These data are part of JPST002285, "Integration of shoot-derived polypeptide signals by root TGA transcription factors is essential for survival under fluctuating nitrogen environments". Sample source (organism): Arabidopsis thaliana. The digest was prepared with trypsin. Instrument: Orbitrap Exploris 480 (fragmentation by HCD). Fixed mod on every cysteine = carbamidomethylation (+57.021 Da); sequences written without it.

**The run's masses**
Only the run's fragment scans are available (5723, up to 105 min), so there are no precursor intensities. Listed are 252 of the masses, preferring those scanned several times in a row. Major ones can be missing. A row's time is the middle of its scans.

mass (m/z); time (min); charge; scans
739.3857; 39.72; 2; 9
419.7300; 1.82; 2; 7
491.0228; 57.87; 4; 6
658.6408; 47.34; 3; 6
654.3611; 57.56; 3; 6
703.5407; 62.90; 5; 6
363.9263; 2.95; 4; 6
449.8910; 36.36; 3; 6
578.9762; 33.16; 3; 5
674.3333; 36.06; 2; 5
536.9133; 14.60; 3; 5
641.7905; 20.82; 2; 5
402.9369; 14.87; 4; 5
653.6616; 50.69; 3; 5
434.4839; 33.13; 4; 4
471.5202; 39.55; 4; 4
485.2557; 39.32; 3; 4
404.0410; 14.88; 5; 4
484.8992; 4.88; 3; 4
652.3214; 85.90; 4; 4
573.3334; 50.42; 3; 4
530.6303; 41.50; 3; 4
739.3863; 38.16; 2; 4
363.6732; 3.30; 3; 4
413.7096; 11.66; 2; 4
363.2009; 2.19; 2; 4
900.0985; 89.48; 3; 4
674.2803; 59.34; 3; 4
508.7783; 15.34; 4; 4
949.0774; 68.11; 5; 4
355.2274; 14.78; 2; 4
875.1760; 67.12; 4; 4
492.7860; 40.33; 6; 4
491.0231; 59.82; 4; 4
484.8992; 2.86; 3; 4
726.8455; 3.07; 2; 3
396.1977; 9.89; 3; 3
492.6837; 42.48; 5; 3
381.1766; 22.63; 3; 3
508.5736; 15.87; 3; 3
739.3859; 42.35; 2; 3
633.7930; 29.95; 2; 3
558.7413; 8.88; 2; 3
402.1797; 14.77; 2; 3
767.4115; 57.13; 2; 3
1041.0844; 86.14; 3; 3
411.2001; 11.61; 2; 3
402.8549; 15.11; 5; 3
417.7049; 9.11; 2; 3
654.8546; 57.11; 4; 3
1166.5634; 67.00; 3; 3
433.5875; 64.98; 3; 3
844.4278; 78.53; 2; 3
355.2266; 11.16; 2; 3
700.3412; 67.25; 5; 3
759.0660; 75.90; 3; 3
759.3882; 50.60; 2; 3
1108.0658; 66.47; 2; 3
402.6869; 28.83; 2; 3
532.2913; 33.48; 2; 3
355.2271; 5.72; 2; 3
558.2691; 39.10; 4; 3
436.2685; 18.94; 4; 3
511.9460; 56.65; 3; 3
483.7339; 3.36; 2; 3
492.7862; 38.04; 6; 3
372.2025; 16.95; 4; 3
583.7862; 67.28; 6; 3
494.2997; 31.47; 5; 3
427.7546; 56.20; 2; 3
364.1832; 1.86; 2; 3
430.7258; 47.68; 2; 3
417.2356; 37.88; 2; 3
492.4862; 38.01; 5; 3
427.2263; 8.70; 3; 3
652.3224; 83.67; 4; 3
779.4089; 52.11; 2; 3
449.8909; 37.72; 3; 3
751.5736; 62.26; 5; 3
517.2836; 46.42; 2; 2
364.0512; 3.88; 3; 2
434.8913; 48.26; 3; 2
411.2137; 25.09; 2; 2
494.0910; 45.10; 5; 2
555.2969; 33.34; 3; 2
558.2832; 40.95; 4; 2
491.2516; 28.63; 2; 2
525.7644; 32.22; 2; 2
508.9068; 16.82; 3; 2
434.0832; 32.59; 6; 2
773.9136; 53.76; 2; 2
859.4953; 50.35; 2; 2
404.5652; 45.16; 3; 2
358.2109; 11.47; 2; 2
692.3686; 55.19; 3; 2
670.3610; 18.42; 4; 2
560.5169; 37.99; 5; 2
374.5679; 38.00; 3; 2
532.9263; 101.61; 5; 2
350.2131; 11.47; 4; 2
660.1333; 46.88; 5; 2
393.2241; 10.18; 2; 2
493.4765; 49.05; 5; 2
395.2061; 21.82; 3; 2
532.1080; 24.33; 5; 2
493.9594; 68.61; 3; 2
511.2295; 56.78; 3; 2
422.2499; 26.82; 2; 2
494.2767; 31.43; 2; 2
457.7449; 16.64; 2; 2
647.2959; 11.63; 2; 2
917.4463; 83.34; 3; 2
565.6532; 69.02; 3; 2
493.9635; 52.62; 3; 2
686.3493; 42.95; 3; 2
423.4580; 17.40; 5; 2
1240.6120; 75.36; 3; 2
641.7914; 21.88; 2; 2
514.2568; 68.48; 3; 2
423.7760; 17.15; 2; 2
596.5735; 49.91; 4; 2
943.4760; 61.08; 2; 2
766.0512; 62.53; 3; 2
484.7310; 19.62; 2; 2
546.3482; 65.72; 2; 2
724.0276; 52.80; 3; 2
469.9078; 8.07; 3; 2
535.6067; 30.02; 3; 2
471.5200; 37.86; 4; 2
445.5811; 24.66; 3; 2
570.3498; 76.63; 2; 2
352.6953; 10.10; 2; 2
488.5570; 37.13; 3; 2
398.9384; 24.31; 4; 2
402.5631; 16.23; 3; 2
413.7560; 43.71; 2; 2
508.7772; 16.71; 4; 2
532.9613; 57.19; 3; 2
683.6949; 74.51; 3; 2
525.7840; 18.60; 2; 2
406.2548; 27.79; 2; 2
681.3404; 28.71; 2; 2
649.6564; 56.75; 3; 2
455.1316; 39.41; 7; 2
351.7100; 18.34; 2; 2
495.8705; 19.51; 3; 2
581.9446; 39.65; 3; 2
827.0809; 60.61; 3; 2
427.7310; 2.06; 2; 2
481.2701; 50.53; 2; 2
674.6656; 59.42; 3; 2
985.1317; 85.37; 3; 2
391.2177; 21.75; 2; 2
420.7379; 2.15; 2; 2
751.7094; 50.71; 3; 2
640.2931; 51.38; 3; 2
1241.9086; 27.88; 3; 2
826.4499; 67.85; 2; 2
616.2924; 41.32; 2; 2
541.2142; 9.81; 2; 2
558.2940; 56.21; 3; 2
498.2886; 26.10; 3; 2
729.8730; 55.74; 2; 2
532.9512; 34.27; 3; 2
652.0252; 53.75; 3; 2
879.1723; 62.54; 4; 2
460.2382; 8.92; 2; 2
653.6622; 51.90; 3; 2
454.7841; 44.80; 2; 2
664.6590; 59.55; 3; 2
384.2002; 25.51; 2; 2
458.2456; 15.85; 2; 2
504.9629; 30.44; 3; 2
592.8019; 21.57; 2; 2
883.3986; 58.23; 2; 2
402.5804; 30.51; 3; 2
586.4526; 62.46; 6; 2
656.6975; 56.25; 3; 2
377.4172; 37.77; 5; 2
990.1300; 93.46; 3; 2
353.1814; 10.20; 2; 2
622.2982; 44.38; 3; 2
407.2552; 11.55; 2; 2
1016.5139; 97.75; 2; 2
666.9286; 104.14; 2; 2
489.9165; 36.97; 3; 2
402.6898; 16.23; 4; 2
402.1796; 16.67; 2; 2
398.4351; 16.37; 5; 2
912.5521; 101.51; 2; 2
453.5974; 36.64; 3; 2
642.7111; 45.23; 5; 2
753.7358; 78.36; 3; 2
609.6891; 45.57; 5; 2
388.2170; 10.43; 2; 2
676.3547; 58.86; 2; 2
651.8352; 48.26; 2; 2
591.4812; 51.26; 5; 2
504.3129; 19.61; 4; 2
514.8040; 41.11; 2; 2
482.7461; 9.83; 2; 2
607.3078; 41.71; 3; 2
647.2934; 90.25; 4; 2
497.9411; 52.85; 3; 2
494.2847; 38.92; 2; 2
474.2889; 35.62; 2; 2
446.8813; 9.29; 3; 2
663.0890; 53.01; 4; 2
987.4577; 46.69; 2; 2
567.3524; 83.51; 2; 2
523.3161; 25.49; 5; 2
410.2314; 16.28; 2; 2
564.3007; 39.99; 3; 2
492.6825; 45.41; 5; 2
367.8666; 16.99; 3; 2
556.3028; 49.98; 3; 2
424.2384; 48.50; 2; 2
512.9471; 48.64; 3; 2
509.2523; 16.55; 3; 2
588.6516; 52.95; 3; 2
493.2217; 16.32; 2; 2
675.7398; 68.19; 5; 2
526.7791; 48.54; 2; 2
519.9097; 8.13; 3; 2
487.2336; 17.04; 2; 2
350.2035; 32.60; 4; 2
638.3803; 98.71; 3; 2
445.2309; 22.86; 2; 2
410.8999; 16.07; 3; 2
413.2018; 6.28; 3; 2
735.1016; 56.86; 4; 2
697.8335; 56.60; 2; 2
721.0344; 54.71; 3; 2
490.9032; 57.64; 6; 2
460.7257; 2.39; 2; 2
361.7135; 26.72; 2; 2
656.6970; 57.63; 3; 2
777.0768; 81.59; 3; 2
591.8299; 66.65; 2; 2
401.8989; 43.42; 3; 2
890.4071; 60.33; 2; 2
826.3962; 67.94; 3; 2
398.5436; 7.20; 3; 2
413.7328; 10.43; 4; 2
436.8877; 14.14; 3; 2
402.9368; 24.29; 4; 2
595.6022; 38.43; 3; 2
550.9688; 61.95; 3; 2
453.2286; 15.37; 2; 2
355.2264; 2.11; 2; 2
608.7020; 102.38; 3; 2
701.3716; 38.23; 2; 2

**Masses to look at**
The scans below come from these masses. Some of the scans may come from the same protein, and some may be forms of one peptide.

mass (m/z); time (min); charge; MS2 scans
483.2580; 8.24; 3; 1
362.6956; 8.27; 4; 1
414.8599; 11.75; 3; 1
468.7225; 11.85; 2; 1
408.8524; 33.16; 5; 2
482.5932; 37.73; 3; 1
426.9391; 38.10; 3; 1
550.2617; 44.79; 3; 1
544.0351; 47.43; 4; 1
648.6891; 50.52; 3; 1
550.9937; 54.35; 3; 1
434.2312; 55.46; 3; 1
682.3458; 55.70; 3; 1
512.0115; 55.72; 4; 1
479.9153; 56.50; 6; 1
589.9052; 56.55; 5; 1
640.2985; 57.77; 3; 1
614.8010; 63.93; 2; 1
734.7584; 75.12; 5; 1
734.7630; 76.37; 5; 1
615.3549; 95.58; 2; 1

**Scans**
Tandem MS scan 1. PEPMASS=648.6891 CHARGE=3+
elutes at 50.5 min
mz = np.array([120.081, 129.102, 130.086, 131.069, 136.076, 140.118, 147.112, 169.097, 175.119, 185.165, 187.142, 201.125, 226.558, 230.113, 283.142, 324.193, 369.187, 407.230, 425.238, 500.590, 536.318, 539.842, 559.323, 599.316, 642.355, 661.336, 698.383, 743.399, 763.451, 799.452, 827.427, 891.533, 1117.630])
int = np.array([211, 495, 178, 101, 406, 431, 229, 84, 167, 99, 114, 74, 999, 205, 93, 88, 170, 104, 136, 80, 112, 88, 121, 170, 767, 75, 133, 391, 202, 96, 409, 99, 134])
Proposed peptide: ERIEAVEPEKNLITFR [90%]
Source protein: MLP-like protein 34 (MLP34, Q9SSK7) (or a close relative)
Marked peaks:
120.081	immonium F
175.119	y1
536.318	y4
559.323	y9^2
599.316	b5
698.383	b6
763.451	y6
827.427	b7
891.533	y7
1117.630	y9

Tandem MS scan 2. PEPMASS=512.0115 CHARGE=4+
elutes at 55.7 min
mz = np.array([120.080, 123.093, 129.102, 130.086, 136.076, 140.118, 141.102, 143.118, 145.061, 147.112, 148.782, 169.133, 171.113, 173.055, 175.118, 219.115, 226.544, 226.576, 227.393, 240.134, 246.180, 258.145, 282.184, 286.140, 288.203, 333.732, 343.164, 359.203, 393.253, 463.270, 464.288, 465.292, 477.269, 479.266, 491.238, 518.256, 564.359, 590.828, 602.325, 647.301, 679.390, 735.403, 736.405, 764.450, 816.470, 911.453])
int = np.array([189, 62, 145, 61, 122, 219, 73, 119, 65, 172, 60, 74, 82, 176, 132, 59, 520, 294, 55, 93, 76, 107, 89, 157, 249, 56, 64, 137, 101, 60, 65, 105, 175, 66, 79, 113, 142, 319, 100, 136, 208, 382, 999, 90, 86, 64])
Proposed peptide: RLYVGNLHINMSEDDLR [90%]
Source protein: Splicing factor, CC1-like protein (At2g16940, F4ILE1)
Marked peaks:
136.076	immonium Y
175.118	y1
288.203	y2
477.269	b8^2
518.256	y4
590.828	b10^2
647.301	y5
816.470	b7

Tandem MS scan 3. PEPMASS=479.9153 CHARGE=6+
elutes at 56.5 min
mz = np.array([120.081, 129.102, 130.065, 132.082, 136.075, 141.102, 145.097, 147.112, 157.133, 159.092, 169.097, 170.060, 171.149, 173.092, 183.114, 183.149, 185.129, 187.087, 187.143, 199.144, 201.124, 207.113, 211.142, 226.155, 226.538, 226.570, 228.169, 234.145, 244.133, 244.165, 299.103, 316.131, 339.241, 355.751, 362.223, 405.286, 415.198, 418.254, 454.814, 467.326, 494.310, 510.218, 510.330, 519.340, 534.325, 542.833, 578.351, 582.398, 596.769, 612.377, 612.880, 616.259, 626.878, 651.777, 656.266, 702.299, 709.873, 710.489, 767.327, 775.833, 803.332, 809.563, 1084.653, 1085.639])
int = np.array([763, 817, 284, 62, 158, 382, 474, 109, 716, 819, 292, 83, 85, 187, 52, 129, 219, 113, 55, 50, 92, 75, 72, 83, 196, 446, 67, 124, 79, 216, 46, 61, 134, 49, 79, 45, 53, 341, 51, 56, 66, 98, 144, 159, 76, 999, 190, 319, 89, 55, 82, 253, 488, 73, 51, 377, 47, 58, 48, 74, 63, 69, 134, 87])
Proposed peptide: TAAYGHFGRDDPDFTWEVVKPLKPK [99%]
Source protein: S-adenosylmethionine synthase 3 (METK3, Q9SJL8)
Marked peaks:
120.081	immonium F
129.102	y1-H2O
136.075	immonium Y
145.097	a2
147.112	y1
159.092	immonium W
173.092	b2
226.155	y2-H2O
244.133	b3
244.165	y2
339.241	KPL internal
355.751	y6^2
405.286	y7^2
415.198	WEV internal
454.814	y8^2
510.330	y9-H2O^2
519.340	y9^2
582.398	y5
612.377	y10^2
612.880	y10^2 isotope
702.299	b13^2
710.489	y6
767.327	b14-NH3^2
775.833	b14^2
809.563	y7

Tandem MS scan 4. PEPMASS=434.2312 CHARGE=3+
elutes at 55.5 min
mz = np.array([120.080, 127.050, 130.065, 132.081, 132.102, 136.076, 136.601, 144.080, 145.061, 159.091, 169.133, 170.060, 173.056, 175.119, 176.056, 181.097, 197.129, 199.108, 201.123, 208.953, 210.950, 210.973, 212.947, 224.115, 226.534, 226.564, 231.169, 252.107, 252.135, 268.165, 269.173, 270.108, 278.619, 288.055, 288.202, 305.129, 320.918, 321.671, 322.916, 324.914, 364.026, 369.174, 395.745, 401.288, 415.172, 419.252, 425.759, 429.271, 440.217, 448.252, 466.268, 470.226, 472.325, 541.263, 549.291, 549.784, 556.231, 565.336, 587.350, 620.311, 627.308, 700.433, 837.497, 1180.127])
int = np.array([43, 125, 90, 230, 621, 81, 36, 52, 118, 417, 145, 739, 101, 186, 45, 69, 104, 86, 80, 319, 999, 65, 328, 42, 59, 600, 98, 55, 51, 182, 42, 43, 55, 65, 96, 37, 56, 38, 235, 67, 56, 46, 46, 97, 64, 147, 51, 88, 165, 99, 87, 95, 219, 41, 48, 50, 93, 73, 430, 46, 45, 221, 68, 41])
Proposed peptide: WYNHIDALLR [99%]
Source protein: Elongation factor 1-delta 1 (At1g30230, P48006)
Marked peaks:
136.076	immonium Y
159.091	immonium W
175.119	y1
288.202	y2
401.288	y3
415.172	YNH internal
419.252	y7^2
472.325	y4
549.291	y9-NH3^2
587.350	y5
700.433	y6
837.497	y7

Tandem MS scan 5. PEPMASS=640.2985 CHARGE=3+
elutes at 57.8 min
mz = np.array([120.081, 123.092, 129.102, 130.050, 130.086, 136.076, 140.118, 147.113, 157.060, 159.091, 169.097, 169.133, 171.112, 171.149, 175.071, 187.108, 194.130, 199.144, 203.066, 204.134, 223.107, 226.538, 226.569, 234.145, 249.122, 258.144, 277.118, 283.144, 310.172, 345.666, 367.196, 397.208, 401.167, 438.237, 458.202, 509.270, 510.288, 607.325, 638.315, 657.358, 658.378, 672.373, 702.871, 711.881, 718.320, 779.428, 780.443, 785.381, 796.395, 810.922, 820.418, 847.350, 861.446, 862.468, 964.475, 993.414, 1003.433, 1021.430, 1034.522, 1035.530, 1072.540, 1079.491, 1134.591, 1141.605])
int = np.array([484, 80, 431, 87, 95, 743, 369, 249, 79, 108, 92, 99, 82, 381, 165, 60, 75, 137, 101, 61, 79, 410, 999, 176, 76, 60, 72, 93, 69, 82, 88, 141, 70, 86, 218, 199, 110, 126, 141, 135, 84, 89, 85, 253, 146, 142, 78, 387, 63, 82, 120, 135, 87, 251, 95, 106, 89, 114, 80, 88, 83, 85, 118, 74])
Proposed peptide: DRGEPYESSIFEAAGYK [99%]
Source protein: MATH domain-containing protein (C24_LOCUS23253, A0A5S9Y8H6)
Marked peaks:
120.081	immonium F
129.102	y1-H2O
130.086	y1-NH3
136.076	immonium Y
147.113	y1
310.172	y2
367.196	y3
438.237	y4
458.202	b4
509.270	y5
638.315	y6
718.320	b6
785.381	y7
847.350	b7
1021.430	b9
1072.540	y10

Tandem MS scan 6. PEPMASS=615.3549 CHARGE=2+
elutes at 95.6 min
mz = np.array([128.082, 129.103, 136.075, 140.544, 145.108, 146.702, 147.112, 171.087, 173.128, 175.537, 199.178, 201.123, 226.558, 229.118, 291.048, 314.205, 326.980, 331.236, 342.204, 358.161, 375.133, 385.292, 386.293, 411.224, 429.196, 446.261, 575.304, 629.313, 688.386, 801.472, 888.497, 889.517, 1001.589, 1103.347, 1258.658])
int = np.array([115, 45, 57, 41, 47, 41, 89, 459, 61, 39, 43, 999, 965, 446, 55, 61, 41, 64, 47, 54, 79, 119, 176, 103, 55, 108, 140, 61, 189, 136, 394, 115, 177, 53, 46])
Proposed peptide: DIISILEDAIK [99%]
Source protein: Chaperonin 60 subunit beta 3, chloroplastic (CPN60B3, C0Z361)
Marked peaks:
129.103	y1-H2O
147.112	y1
201.123	a2
229.118	b2
314.205	a3
331.236	y3
342.204	b3
358.161	LED internal
411.224	b4-H2O
429.196	LEDA internal
446.261	y4
575.304	y5
688.386	y6
801.472	y7
888.497	y8
1001.589	y9

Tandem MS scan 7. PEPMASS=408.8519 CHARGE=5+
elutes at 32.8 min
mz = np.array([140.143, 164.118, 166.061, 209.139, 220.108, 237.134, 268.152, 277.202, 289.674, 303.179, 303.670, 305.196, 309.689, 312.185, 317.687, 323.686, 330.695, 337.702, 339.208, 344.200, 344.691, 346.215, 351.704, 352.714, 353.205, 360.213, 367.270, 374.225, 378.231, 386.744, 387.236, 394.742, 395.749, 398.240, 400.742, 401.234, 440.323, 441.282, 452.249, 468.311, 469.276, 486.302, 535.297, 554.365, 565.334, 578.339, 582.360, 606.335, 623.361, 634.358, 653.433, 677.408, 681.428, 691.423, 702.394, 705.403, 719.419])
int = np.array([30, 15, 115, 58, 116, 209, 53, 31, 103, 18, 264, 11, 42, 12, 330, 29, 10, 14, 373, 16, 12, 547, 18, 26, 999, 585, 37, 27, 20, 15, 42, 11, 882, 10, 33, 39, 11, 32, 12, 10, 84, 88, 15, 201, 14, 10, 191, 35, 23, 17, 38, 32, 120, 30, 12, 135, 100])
Proposed peptide: unassigned

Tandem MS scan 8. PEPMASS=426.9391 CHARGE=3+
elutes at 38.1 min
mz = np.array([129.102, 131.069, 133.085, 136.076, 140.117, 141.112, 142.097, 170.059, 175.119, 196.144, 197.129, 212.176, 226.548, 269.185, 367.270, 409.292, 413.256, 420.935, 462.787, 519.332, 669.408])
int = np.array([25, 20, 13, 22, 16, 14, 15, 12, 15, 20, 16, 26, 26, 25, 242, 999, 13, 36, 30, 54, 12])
Proposed peptide: QILVRPVNIAR [90%]
Source protein: Terpenoid synthase 25 (TPS25, Q9LIA1)
Marked peaks:
175.119	y1
413.256	y7^2
420.935	p-H2O^3
462.787	y8^2
519.332	y9^2
669.408	y6

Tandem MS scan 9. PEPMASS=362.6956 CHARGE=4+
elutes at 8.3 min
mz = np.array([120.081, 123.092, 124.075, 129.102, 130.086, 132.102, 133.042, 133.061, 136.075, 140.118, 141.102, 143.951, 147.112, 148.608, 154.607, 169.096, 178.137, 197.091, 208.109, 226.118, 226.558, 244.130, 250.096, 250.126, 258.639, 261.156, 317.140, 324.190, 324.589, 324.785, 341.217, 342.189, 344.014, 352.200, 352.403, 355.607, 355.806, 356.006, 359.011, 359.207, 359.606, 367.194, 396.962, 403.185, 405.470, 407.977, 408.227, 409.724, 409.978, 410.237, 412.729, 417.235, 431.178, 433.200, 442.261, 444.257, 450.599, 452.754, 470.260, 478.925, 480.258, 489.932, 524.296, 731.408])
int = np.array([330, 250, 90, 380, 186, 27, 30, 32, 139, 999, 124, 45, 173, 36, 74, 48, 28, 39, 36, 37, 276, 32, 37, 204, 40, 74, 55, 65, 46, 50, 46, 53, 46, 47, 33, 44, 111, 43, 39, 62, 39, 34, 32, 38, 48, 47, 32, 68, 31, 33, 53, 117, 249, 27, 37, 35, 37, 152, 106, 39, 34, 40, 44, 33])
Proposed peptide: RCNIANRPVGYK [99%]
Source protein: AT5G05960 protein (At5g05960, Q9FI90)
Marked peaks:
129.102	y1-H2O
130.086	y1-NH3
133.042	immonium C(cam)
136.075	immonium Y
147.112	y1
317.140	b2
367.194	y3
403.185	a3
417.235	y7^2
431.178	b3
452.754	y8^2

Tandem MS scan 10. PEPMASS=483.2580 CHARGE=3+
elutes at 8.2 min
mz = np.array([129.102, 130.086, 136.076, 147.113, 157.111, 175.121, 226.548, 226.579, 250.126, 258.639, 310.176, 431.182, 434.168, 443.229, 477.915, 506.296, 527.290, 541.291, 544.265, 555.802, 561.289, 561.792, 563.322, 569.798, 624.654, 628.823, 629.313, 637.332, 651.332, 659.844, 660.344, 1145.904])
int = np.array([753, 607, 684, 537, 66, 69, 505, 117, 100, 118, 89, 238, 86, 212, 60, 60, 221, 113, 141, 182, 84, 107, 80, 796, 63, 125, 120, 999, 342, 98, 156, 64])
Proposed peptide: RCNIANRPVGYK [99%]
Source protein: AT5G05960 protein (At5g05960, Q9FI90)
Marked peaks:
129.102	y1-H2O
130.086	y1-NH3
136.076	immonium Y
147.113	y1
310.176	y2
431.182	b3
443.229	b7^2
541.291	b9^2
544.265	b4
561.289	b10-NH3^2
561.792	b10-NH3^2 isotope
563.322	y5
569.798	b10^2
651.332	b11^2

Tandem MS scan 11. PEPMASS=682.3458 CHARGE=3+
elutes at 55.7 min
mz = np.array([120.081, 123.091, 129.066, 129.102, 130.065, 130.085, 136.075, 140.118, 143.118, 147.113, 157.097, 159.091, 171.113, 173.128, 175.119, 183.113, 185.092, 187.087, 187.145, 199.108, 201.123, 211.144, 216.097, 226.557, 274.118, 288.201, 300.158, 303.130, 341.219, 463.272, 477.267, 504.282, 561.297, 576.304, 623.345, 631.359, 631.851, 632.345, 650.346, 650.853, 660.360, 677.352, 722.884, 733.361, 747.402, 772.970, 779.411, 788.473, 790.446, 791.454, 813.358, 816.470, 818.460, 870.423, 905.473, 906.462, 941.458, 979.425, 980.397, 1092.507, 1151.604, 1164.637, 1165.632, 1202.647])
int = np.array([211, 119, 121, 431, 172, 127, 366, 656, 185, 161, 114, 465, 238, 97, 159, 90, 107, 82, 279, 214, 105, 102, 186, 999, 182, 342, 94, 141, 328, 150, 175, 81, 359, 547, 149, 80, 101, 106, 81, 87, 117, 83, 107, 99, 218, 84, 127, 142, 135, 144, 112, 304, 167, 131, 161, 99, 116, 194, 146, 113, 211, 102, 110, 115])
The same neutral mass as scan 2, at another charge and at about the same time. Recurring here: that scan's b7, b8^2, y1 and y2.
Proposed peptide: RLYVGNLHINMSEDDLR [90%]
Source protein: Splicing factor, CC1-like protein (At2g16940, F4ILE1)
Marked peaks:
136.075	immonium Y
175.119	y1
288.201	y2
477.267	b8^2
788.473	a7
816.470	b7
870.423	b15-H2O^2
979.425	y8
1092.507	y9

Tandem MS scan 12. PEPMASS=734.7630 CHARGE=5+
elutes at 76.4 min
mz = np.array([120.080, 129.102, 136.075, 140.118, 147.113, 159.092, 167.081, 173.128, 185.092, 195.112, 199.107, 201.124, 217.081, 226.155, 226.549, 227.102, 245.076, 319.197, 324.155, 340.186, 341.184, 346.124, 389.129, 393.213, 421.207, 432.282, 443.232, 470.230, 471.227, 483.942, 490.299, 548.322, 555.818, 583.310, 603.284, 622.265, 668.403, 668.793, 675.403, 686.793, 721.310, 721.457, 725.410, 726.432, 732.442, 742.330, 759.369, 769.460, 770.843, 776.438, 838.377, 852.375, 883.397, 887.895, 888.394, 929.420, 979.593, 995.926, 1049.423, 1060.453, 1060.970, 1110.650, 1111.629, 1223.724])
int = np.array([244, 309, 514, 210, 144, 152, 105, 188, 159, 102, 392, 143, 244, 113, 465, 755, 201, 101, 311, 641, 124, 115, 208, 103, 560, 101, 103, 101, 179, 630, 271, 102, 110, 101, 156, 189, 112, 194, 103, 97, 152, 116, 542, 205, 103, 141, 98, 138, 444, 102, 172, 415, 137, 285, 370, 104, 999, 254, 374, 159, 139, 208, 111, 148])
Proposed peptide: KPEEVGAGDQGHMFGYATDETPELMPLTHVLATK [90%]
Source protein: S-adenosylmethionine synthase 4 (METK4, Q9LUT2)
Marked peaks:
120.080	immonium F
129.102	y1-H2O
136.075	immonium Y
147.113	y1
199.107	TP internal
217.081	TD internal
226.155	b2
227.102	PE internal
245.076	DE internal
319.197	y3
340.186	PEL internal
346.124	TDE internal
432.282	y4
443.232	MPLT internal
471.227	PELM internal
483.942	y13^3
490.299	y9^2
548.322	PLTHV internal
555.818	y10^2
583.310	b5
603.284	b12^2
668.403	y6
668.793	b13^2
725.410	y13^2
742.330	b14^2
769.460	y7
770.843	b15^2
852.375	b16^2
887.895	b17^2
888.394	b17^2 isotope
929.420	b18-H2O^2
979.593	y9
995.926	b19^2
1060.453	b20^2
1223.724	y11

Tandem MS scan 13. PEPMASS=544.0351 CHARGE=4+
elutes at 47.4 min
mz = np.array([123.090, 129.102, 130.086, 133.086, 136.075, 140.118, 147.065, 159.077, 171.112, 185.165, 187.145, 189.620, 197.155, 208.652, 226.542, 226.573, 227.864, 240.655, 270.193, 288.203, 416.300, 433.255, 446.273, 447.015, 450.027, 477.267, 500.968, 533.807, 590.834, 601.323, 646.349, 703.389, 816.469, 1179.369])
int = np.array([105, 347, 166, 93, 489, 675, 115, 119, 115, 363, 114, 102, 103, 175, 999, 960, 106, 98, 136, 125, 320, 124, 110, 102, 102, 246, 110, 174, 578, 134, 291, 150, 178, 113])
Compared with scan 2, the neutral mass is about 128.09 Da heavier. Recurring here: that scan's b7, b8^2 and b10^2. Moved by the same mass: scan 2's y2 to 416.300 (y3 here), y4 to 646.349 (y5 here).
Proposed peptide: RLYVGNLHINMSEDDLRK [99%]
Source protein: Splicing factor, CC1-like protein (At2g16940, F4ILE1)
Marked peaks:
129.102	y1-H2O
130.086	y1-NH3
136.075	immonium Y
208.652	y3^2
270.193	b2
416.300	y3
433.255	b3
477.267	b8^2
533.807	b9^2
590.834	b10^2
646.349	y5
703.389	b6
816.469	b7

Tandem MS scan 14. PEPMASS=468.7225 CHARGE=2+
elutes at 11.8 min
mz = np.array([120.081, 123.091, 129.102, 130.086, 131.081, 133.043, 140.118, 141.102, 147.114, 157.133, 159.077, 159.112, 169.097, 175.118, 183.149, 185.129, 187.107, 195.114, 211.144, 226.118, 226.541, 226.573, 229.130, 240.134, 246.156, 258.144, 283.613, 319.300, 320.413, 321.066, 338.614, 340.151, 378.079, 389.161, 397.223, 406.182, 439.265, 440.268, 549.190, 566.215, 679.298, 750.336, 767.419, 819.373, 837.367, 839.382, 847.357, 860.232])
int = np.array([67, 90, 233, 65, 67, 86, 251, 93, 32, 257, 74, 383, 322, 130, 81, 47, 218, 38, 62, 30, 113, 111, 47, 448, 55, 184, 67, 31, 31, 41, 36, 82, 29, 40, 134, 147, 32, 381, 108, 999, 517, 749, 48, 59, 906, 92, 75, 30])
Proposed peptide: VSAICCAR [99%]
Source protein: AT5G05960 protein (At5g05960, Q9FI90)
Marked peaks:
131.081	SA-CO internal
133.043	immonium C(cam)
157.133	AI-CO internal
159.077	SA internal
159.112	a2
169.097	b2-H2O
175.118	y1
185.129	AI internal
187.107	b2
229.130	y2-NH3
240.134	b3-H2O
246.156	y2
258.144	b3
283.613	y4^2
321.066	CC internal
340.151	y5^2
389.161	y3-NH3
406.182	y3
549.190	y4-NH3
566.215	y4
679.298	y5
750.336	y6
837.367	y7

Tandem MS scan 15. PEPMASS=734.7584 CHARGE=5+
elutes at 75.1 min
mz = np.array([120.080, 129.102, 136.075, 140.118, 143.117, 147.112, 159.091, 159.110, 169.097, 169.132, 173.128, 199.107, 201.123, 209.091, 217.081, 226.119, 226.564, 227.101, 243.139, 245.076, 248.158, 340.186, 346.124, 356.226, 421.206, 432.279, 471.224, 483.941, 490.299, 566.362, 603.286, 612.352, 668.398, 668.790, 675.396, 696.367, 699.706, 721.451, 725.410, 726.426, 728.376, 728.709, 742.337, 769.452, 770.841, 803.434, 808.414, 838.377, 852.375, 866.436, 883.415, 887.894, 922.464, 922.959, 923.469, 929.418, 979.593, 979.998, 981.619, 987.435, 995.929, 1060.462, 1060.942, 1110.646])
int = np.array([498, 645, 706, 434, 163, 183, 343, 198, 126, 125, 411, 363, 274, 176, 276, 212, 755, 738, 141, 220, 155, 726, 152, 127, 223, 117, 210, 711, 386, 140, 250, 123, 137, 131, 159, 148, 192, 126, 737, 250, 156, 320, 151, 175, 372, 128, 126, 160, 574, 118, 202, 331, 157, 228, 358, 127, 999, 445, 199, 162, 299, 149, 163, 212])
Proposed peptide: KPEDIGAGDQGHMFGYATDETPELMPLTHVLATK [90%]
Source protein: S-adenosylmethionine synthase 3 (METK3, Q9SJL8)
Marked peaks:
120.080	immonium F
129.102	y1-H2O
136.075	immonium Y
147.112	y1
169.097	b3-H2O^2
199.107	TP internal
217.081	TD internal
227.101	b4-NH3^2
245.076	ED internal
248.158	y2
340.186	PEL internal
346.124	TDE internal
432.279	y4
471.224	PELM internal
483.941	y13^3
490.299	y9^2
603.286	b12^2
612.352	y11^2
668.398	y6
668.790	b13^2
725.410	y13^2
742.337	b14^2
769.452	y7
770.841	b15^2
852.375	b16^2
883.415	b9
887.894	b17^2
929.418	b18-H2O^2
979.593	y9
987.435	b19-NH3^2
995.929	b19^2
1060.462	b20^2
1110.646	y10

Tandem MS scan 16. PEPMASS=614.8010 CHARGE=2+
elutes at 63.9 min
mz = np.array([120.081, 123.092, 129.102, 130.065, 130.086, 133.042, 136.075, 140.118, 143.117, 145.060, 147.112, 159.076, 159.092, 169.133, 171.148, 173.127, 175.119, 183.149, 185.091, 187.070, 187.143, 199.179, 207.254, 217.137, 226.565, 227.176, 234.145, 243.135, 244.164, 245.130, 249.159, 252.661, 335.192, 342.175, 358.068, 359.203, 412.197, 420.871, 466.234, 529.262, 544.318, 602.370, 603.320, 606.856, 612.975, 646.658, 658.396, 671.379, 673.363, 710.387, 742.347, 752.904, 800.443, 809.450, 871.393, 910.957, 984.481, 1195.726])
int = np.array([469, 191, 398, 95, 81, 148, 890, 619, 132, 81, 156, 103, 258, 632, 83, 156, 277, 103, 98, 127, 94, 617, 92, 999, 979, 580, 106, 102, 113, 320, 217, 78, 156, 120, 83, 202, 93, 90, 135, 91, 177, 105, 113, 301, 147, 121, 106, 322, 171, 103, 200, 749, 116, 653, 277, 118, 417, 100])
Proposed peptide: IMIEEFMTSK [99%]
Source protein: Terpenoid synthase 25 (TPS25, Q9LIA1)
Marked peaks:
120.081	immonium F
129.102	y1-H2O
130.086	y1-NH3
147.112	y1
217.137	a2
234.145	y2
245.130	b2
335.192	y3
466.234	y4
742.347	y6
871.393	y7
984.481	y8

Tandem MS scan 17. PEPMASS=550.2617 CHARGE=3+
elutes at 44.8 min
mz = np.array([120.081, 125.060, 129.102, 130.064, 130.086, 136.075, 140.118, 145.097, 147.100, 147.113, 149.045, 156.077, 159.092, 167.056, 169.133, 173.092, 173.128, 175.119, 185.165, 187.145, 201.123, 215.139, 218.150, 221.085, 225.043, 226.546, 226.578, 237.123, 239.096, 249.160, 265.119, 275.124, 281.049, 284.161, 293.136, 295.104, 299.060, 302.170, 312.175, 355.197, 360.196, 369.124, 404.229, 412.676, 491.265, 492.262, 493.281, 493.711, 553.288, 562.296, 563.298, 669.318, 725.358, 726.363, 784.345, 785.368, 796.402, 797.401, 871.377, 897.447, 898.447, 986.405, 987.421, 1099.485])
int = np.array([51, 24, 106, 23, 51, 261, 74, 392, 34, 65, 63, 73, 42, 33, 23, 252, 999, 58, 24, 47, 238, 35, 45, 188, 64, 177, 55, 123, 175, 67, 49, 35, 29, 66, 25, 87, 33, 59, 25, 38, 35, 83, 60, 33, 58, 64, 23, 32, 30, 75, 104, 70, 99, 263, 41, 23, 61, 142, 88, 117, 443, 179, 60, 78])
Proposed peptide: TALTYIDSDGNWHR [99%]
Source protein: ATPase 1, plasma membrane-type (AHA1, P20649)
Marked peaks:
136.075	immonium Y
145.097	a2
159.092	immonium W
173.092	b2
175.119	y1
312.175	y2
493.711	y8^2
669.318	y5
784.345	y6
871.377	y7
986.405	y8
1099.485	y9

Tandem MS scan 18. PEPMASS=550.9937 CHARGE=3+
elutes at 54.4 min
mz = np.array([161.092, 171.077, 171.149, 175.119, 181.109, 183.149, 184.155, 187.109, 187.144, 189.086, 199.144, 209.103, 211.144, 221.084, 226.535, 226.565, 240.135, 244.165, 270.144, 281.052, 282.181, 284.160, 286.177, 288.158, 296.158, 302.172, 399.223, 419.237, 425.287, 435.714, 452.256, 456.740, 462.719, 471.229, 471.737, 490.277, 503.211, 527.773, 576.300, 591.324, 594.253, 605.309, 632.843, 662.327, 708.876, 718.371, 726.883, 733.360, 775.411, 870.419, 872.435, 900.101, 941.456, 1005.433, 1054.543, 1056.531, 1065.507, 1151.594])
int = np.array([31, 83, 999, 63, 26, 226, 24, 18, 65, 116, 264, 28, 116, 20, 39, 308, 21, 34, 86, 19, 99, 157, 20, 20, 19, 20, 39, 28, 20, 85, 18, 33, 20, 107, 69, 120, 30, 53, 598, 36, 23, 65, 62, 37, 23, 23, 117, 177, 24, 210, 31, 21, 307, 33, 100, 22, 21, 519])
Proposed peptide: RVYEGGLHVLGIIPK [90%]
Source protein: Cytokinin riboside 5'-monophosphate phosphoribohydrolase LOG8 (LOG8, Q84MC2)
Marked peaks:
244.165	y2
419.237	b3
456.740	b8^2
591.324	b11^2
605.309	b5
662.327	b6
775.411	b7

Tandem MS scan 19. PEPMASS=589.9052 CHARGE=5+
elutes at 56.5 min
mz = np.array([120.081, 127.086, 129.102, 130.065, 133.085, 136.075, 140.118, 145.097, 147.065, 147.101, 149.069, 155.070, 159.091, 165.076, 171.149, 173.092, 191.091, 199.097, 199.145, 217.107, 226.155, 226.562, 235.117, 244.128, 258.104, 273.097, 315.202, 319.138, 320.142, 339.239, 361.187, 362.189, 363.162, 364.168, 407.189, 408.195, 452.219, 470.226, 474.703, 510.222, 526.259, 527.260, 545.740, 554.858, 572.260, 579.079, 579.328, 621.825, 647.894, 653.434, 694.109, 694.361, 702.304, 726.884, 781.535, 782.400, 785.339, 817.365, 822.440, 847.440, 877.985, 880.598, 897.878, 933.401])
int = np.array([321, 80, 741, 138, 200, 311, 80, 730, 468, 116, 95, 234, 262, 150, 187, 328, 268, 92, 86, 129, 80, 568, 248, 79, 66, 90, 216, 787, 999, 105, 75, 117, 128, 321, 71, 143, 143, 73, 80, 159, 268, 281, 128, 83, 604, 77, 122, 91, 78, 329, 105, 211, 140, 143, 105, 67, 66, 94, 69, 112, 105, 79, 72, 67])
Against scan 3, the neutral mass is about 71.04 Da heavier. The peaks in common include that scan's b2, b3 and b13^2. Shifted by that mass, divided by the ion's charge: that scan's y2 to 315.202 (y3 here), y5 to 653.434 (y6 here), y6 to 781.535 (y7 here), y7 to 880.598 (y8 here), y9^2 to 554.858 (y10^2 here).
Proposed peptide: TAAYGHFGRDDPDFTWEVVKPLKPKA [90%]
Source protein: S-adenosylmethionine synthase 3 (METK3, Q9SJL8)
Marked peaks:
120.081	immonium F
136.075	immonium Y
145.097	a2
159.091	immonium W
173.092	b2
244.128	b3
315.202	y3
339.239	KPL internal
407.189	b4
554.858	y10^2
647.894	y11^2
653.434	y6
702.304	b13^2
781.535	y7
782.400	y20^3
817.365	b15-H2O^2
877.985	y15^2
880.598	y8

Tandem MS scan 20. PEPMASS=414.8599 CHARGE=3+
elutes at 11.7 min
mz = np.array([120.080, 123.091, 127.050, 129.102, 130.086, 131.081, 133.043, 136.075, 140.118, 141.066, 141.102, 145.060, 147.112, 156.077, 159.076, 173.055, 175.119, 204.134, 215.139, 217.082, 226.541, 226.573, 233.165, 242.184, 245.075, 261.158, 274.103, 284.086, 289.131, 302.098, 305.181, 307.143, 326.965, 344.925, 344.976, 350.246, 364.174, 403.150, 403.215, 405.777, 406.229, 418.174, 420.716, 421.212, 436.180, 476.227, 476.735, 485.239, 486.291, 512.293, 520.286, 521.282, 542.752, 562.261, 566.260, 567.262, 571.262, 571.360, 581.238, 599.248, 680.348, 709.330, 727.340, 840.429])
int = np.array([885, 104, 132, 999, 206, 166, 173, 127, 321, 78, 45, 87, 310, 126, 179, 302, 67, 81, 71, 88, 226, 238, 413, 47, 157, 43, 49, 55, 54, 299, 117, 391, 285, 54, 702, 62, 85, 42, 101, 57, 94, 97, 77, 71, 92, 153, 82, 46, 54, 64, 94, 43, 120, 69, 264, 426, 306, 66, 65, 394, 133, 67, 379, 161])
Proposed peptide: DGTEFSFPTNK [55%]; TGACKYGPTCK [15%]
Source protein: Uncharacterized protein (AN1_LOCUS2294, A0A654EBV4), if the peptide is right
Marked peaks under the best match:
120.080	immonium F
129.102	y1-H2O
130.086	y1-NH3
131.081	y2^2
145.060	a2
147.112	y1
173.055	b2
261.158	y2
274.103	b3
403.150	b4
420.716	y7^2
476.227	y8-H2O^2
485.239	y8^2
840.429	y7

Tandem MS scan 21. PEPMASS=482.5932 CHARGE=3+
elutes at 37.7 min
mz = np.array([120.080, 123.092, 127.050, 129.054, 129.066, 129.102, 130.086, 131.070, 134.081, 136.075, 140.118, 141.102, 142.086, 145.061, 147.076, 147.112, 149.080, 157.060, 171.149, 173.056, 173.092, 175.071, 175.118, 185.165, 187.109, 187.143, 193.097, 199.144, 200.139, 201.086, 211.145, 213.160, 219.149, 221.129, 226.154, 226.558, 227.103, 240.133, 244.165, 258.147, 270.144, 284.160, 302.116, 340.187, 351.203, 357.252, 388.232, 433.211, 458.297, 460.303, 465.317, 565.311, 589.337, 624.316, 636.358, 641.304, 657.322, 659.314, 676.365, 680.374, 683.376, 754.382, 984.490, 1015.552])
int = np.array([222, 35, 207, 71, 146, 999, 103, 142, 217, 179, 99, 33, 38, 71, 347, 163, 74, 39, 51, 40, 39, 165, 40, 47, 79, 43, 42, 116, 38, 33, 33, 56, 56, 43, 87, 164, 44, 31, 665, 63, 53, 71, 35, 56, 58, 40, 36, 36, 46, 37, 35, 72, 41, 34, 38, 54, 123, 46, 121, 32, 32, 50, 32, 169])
Proposed peptide: SSGAKPEISMTIPK [99%]
Source protein: AT5G05960 protein (At5g05960, Q9FI90)
Marked peaks:
129.102	y1-H2O
130.086	y1-NH3
147.076	a2
147.112	y1
157.060	b2-H2O
175.071	b2
226.154	y2-H2O
244.165	y2
340.187	PEI internal
357.252	y3
433.211	ISMT internal
458.297	y4
589.337	y5
636.358	y12^2
657.322	b7
676.365	y6
1015.552	y9

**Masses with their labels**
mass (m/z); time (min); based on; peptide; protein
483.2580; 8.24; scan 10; RCNIANRPVGYK; AT5G05960 protein (Q9FI90)
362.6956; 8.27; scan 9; RCNIANRPVGYK; AT5G05960 protein (Q9FI90)
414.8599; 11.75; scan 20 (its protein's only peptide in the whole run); DGTEFSFPTNK (uncertain); Uncharacterized protein (A0A654EBV4), if the peptide is right (rests on one peptide)
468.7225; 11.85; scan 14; VSAICCAR; AT5G05960 protein (Q9FI90)
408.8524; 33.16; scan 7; no label; -
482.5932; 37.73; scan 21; SSGAKPEISMTIPK; AT5G05960 protein (Q9FI90)
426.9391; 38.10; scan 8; QILVRPVNIAR; TPS25
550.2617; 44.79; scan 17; TALTYIDSDGNWHR; AHA1
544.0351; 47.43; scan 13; RLYVGNLHINMSEDDLRK; Splicing factor, CC1-like protein (F4ILE1)
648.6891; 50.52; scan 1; ERIEAVEPEKNLITFR; MLP34 (or a close relative)
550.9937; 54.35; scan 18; RVYEGGLHVLGIIPK; LOG8
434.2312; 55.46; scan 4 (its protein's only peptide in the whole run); WYNHIDALLR; At1g30230 (rests on one peptide)
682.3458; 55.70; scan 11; RLYVGNLHINMSEDDLR; Splicing factor, CC1-like protein (F4ILE1)
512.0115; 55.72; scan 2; RLYVGNLHINMSEDDLR; Splicing factor, CC1-like protein (F4ILE1)
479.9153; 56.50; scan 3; TAAYGHFGRDDPDFTWEVVKPLKPK; METK3
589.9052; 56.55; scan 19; TAAYGHFGRDDPDFTWEVVKPLKPKA; METK3
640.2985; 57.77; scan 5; DRGEPYESSIFEAAGYK; MATH domain-containing protein (A0A5S9Y8H6)
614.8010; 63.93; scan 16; IMIEEFMTSK; TPS25
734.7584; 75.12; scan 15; KPEDIGAGDQGHMFGYATDETPELMPLTHVLATK; METK3
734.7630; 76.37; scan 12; KPEEVGAGDQGHMFGYATDETPELMPLTHVLATK; METK4
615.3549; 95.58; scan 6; DIISILEDAIK; CPN60B3

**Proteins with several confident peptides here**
- Scans 2, 11 and 13: 2 peptides of Splicing factor, CC1-like protein (At2g16940, F4ILE1). These scans cover residues 335-352 of its 610 residues.
- Scans 3, 15 and 19: 3 peptides of S-adenosylmethionine synthase 3 (METK3, Q9SJL8). These scans cover residues 114-147 and 365-390 of its 390 residues.
- Scans 8 and 16: 2 peptides of Terpenoid synthase 25 (TPS25, Q9LIA1). These scans cover residues 546-555 and 560-570 of its 603 residues.
- Scans 9, 10, 14 and 21: 3 peptides of AT5G05960 protein (At5g05960, Q9FI90). These scans cover residues 55-62 and 84-109 of its 174 residues.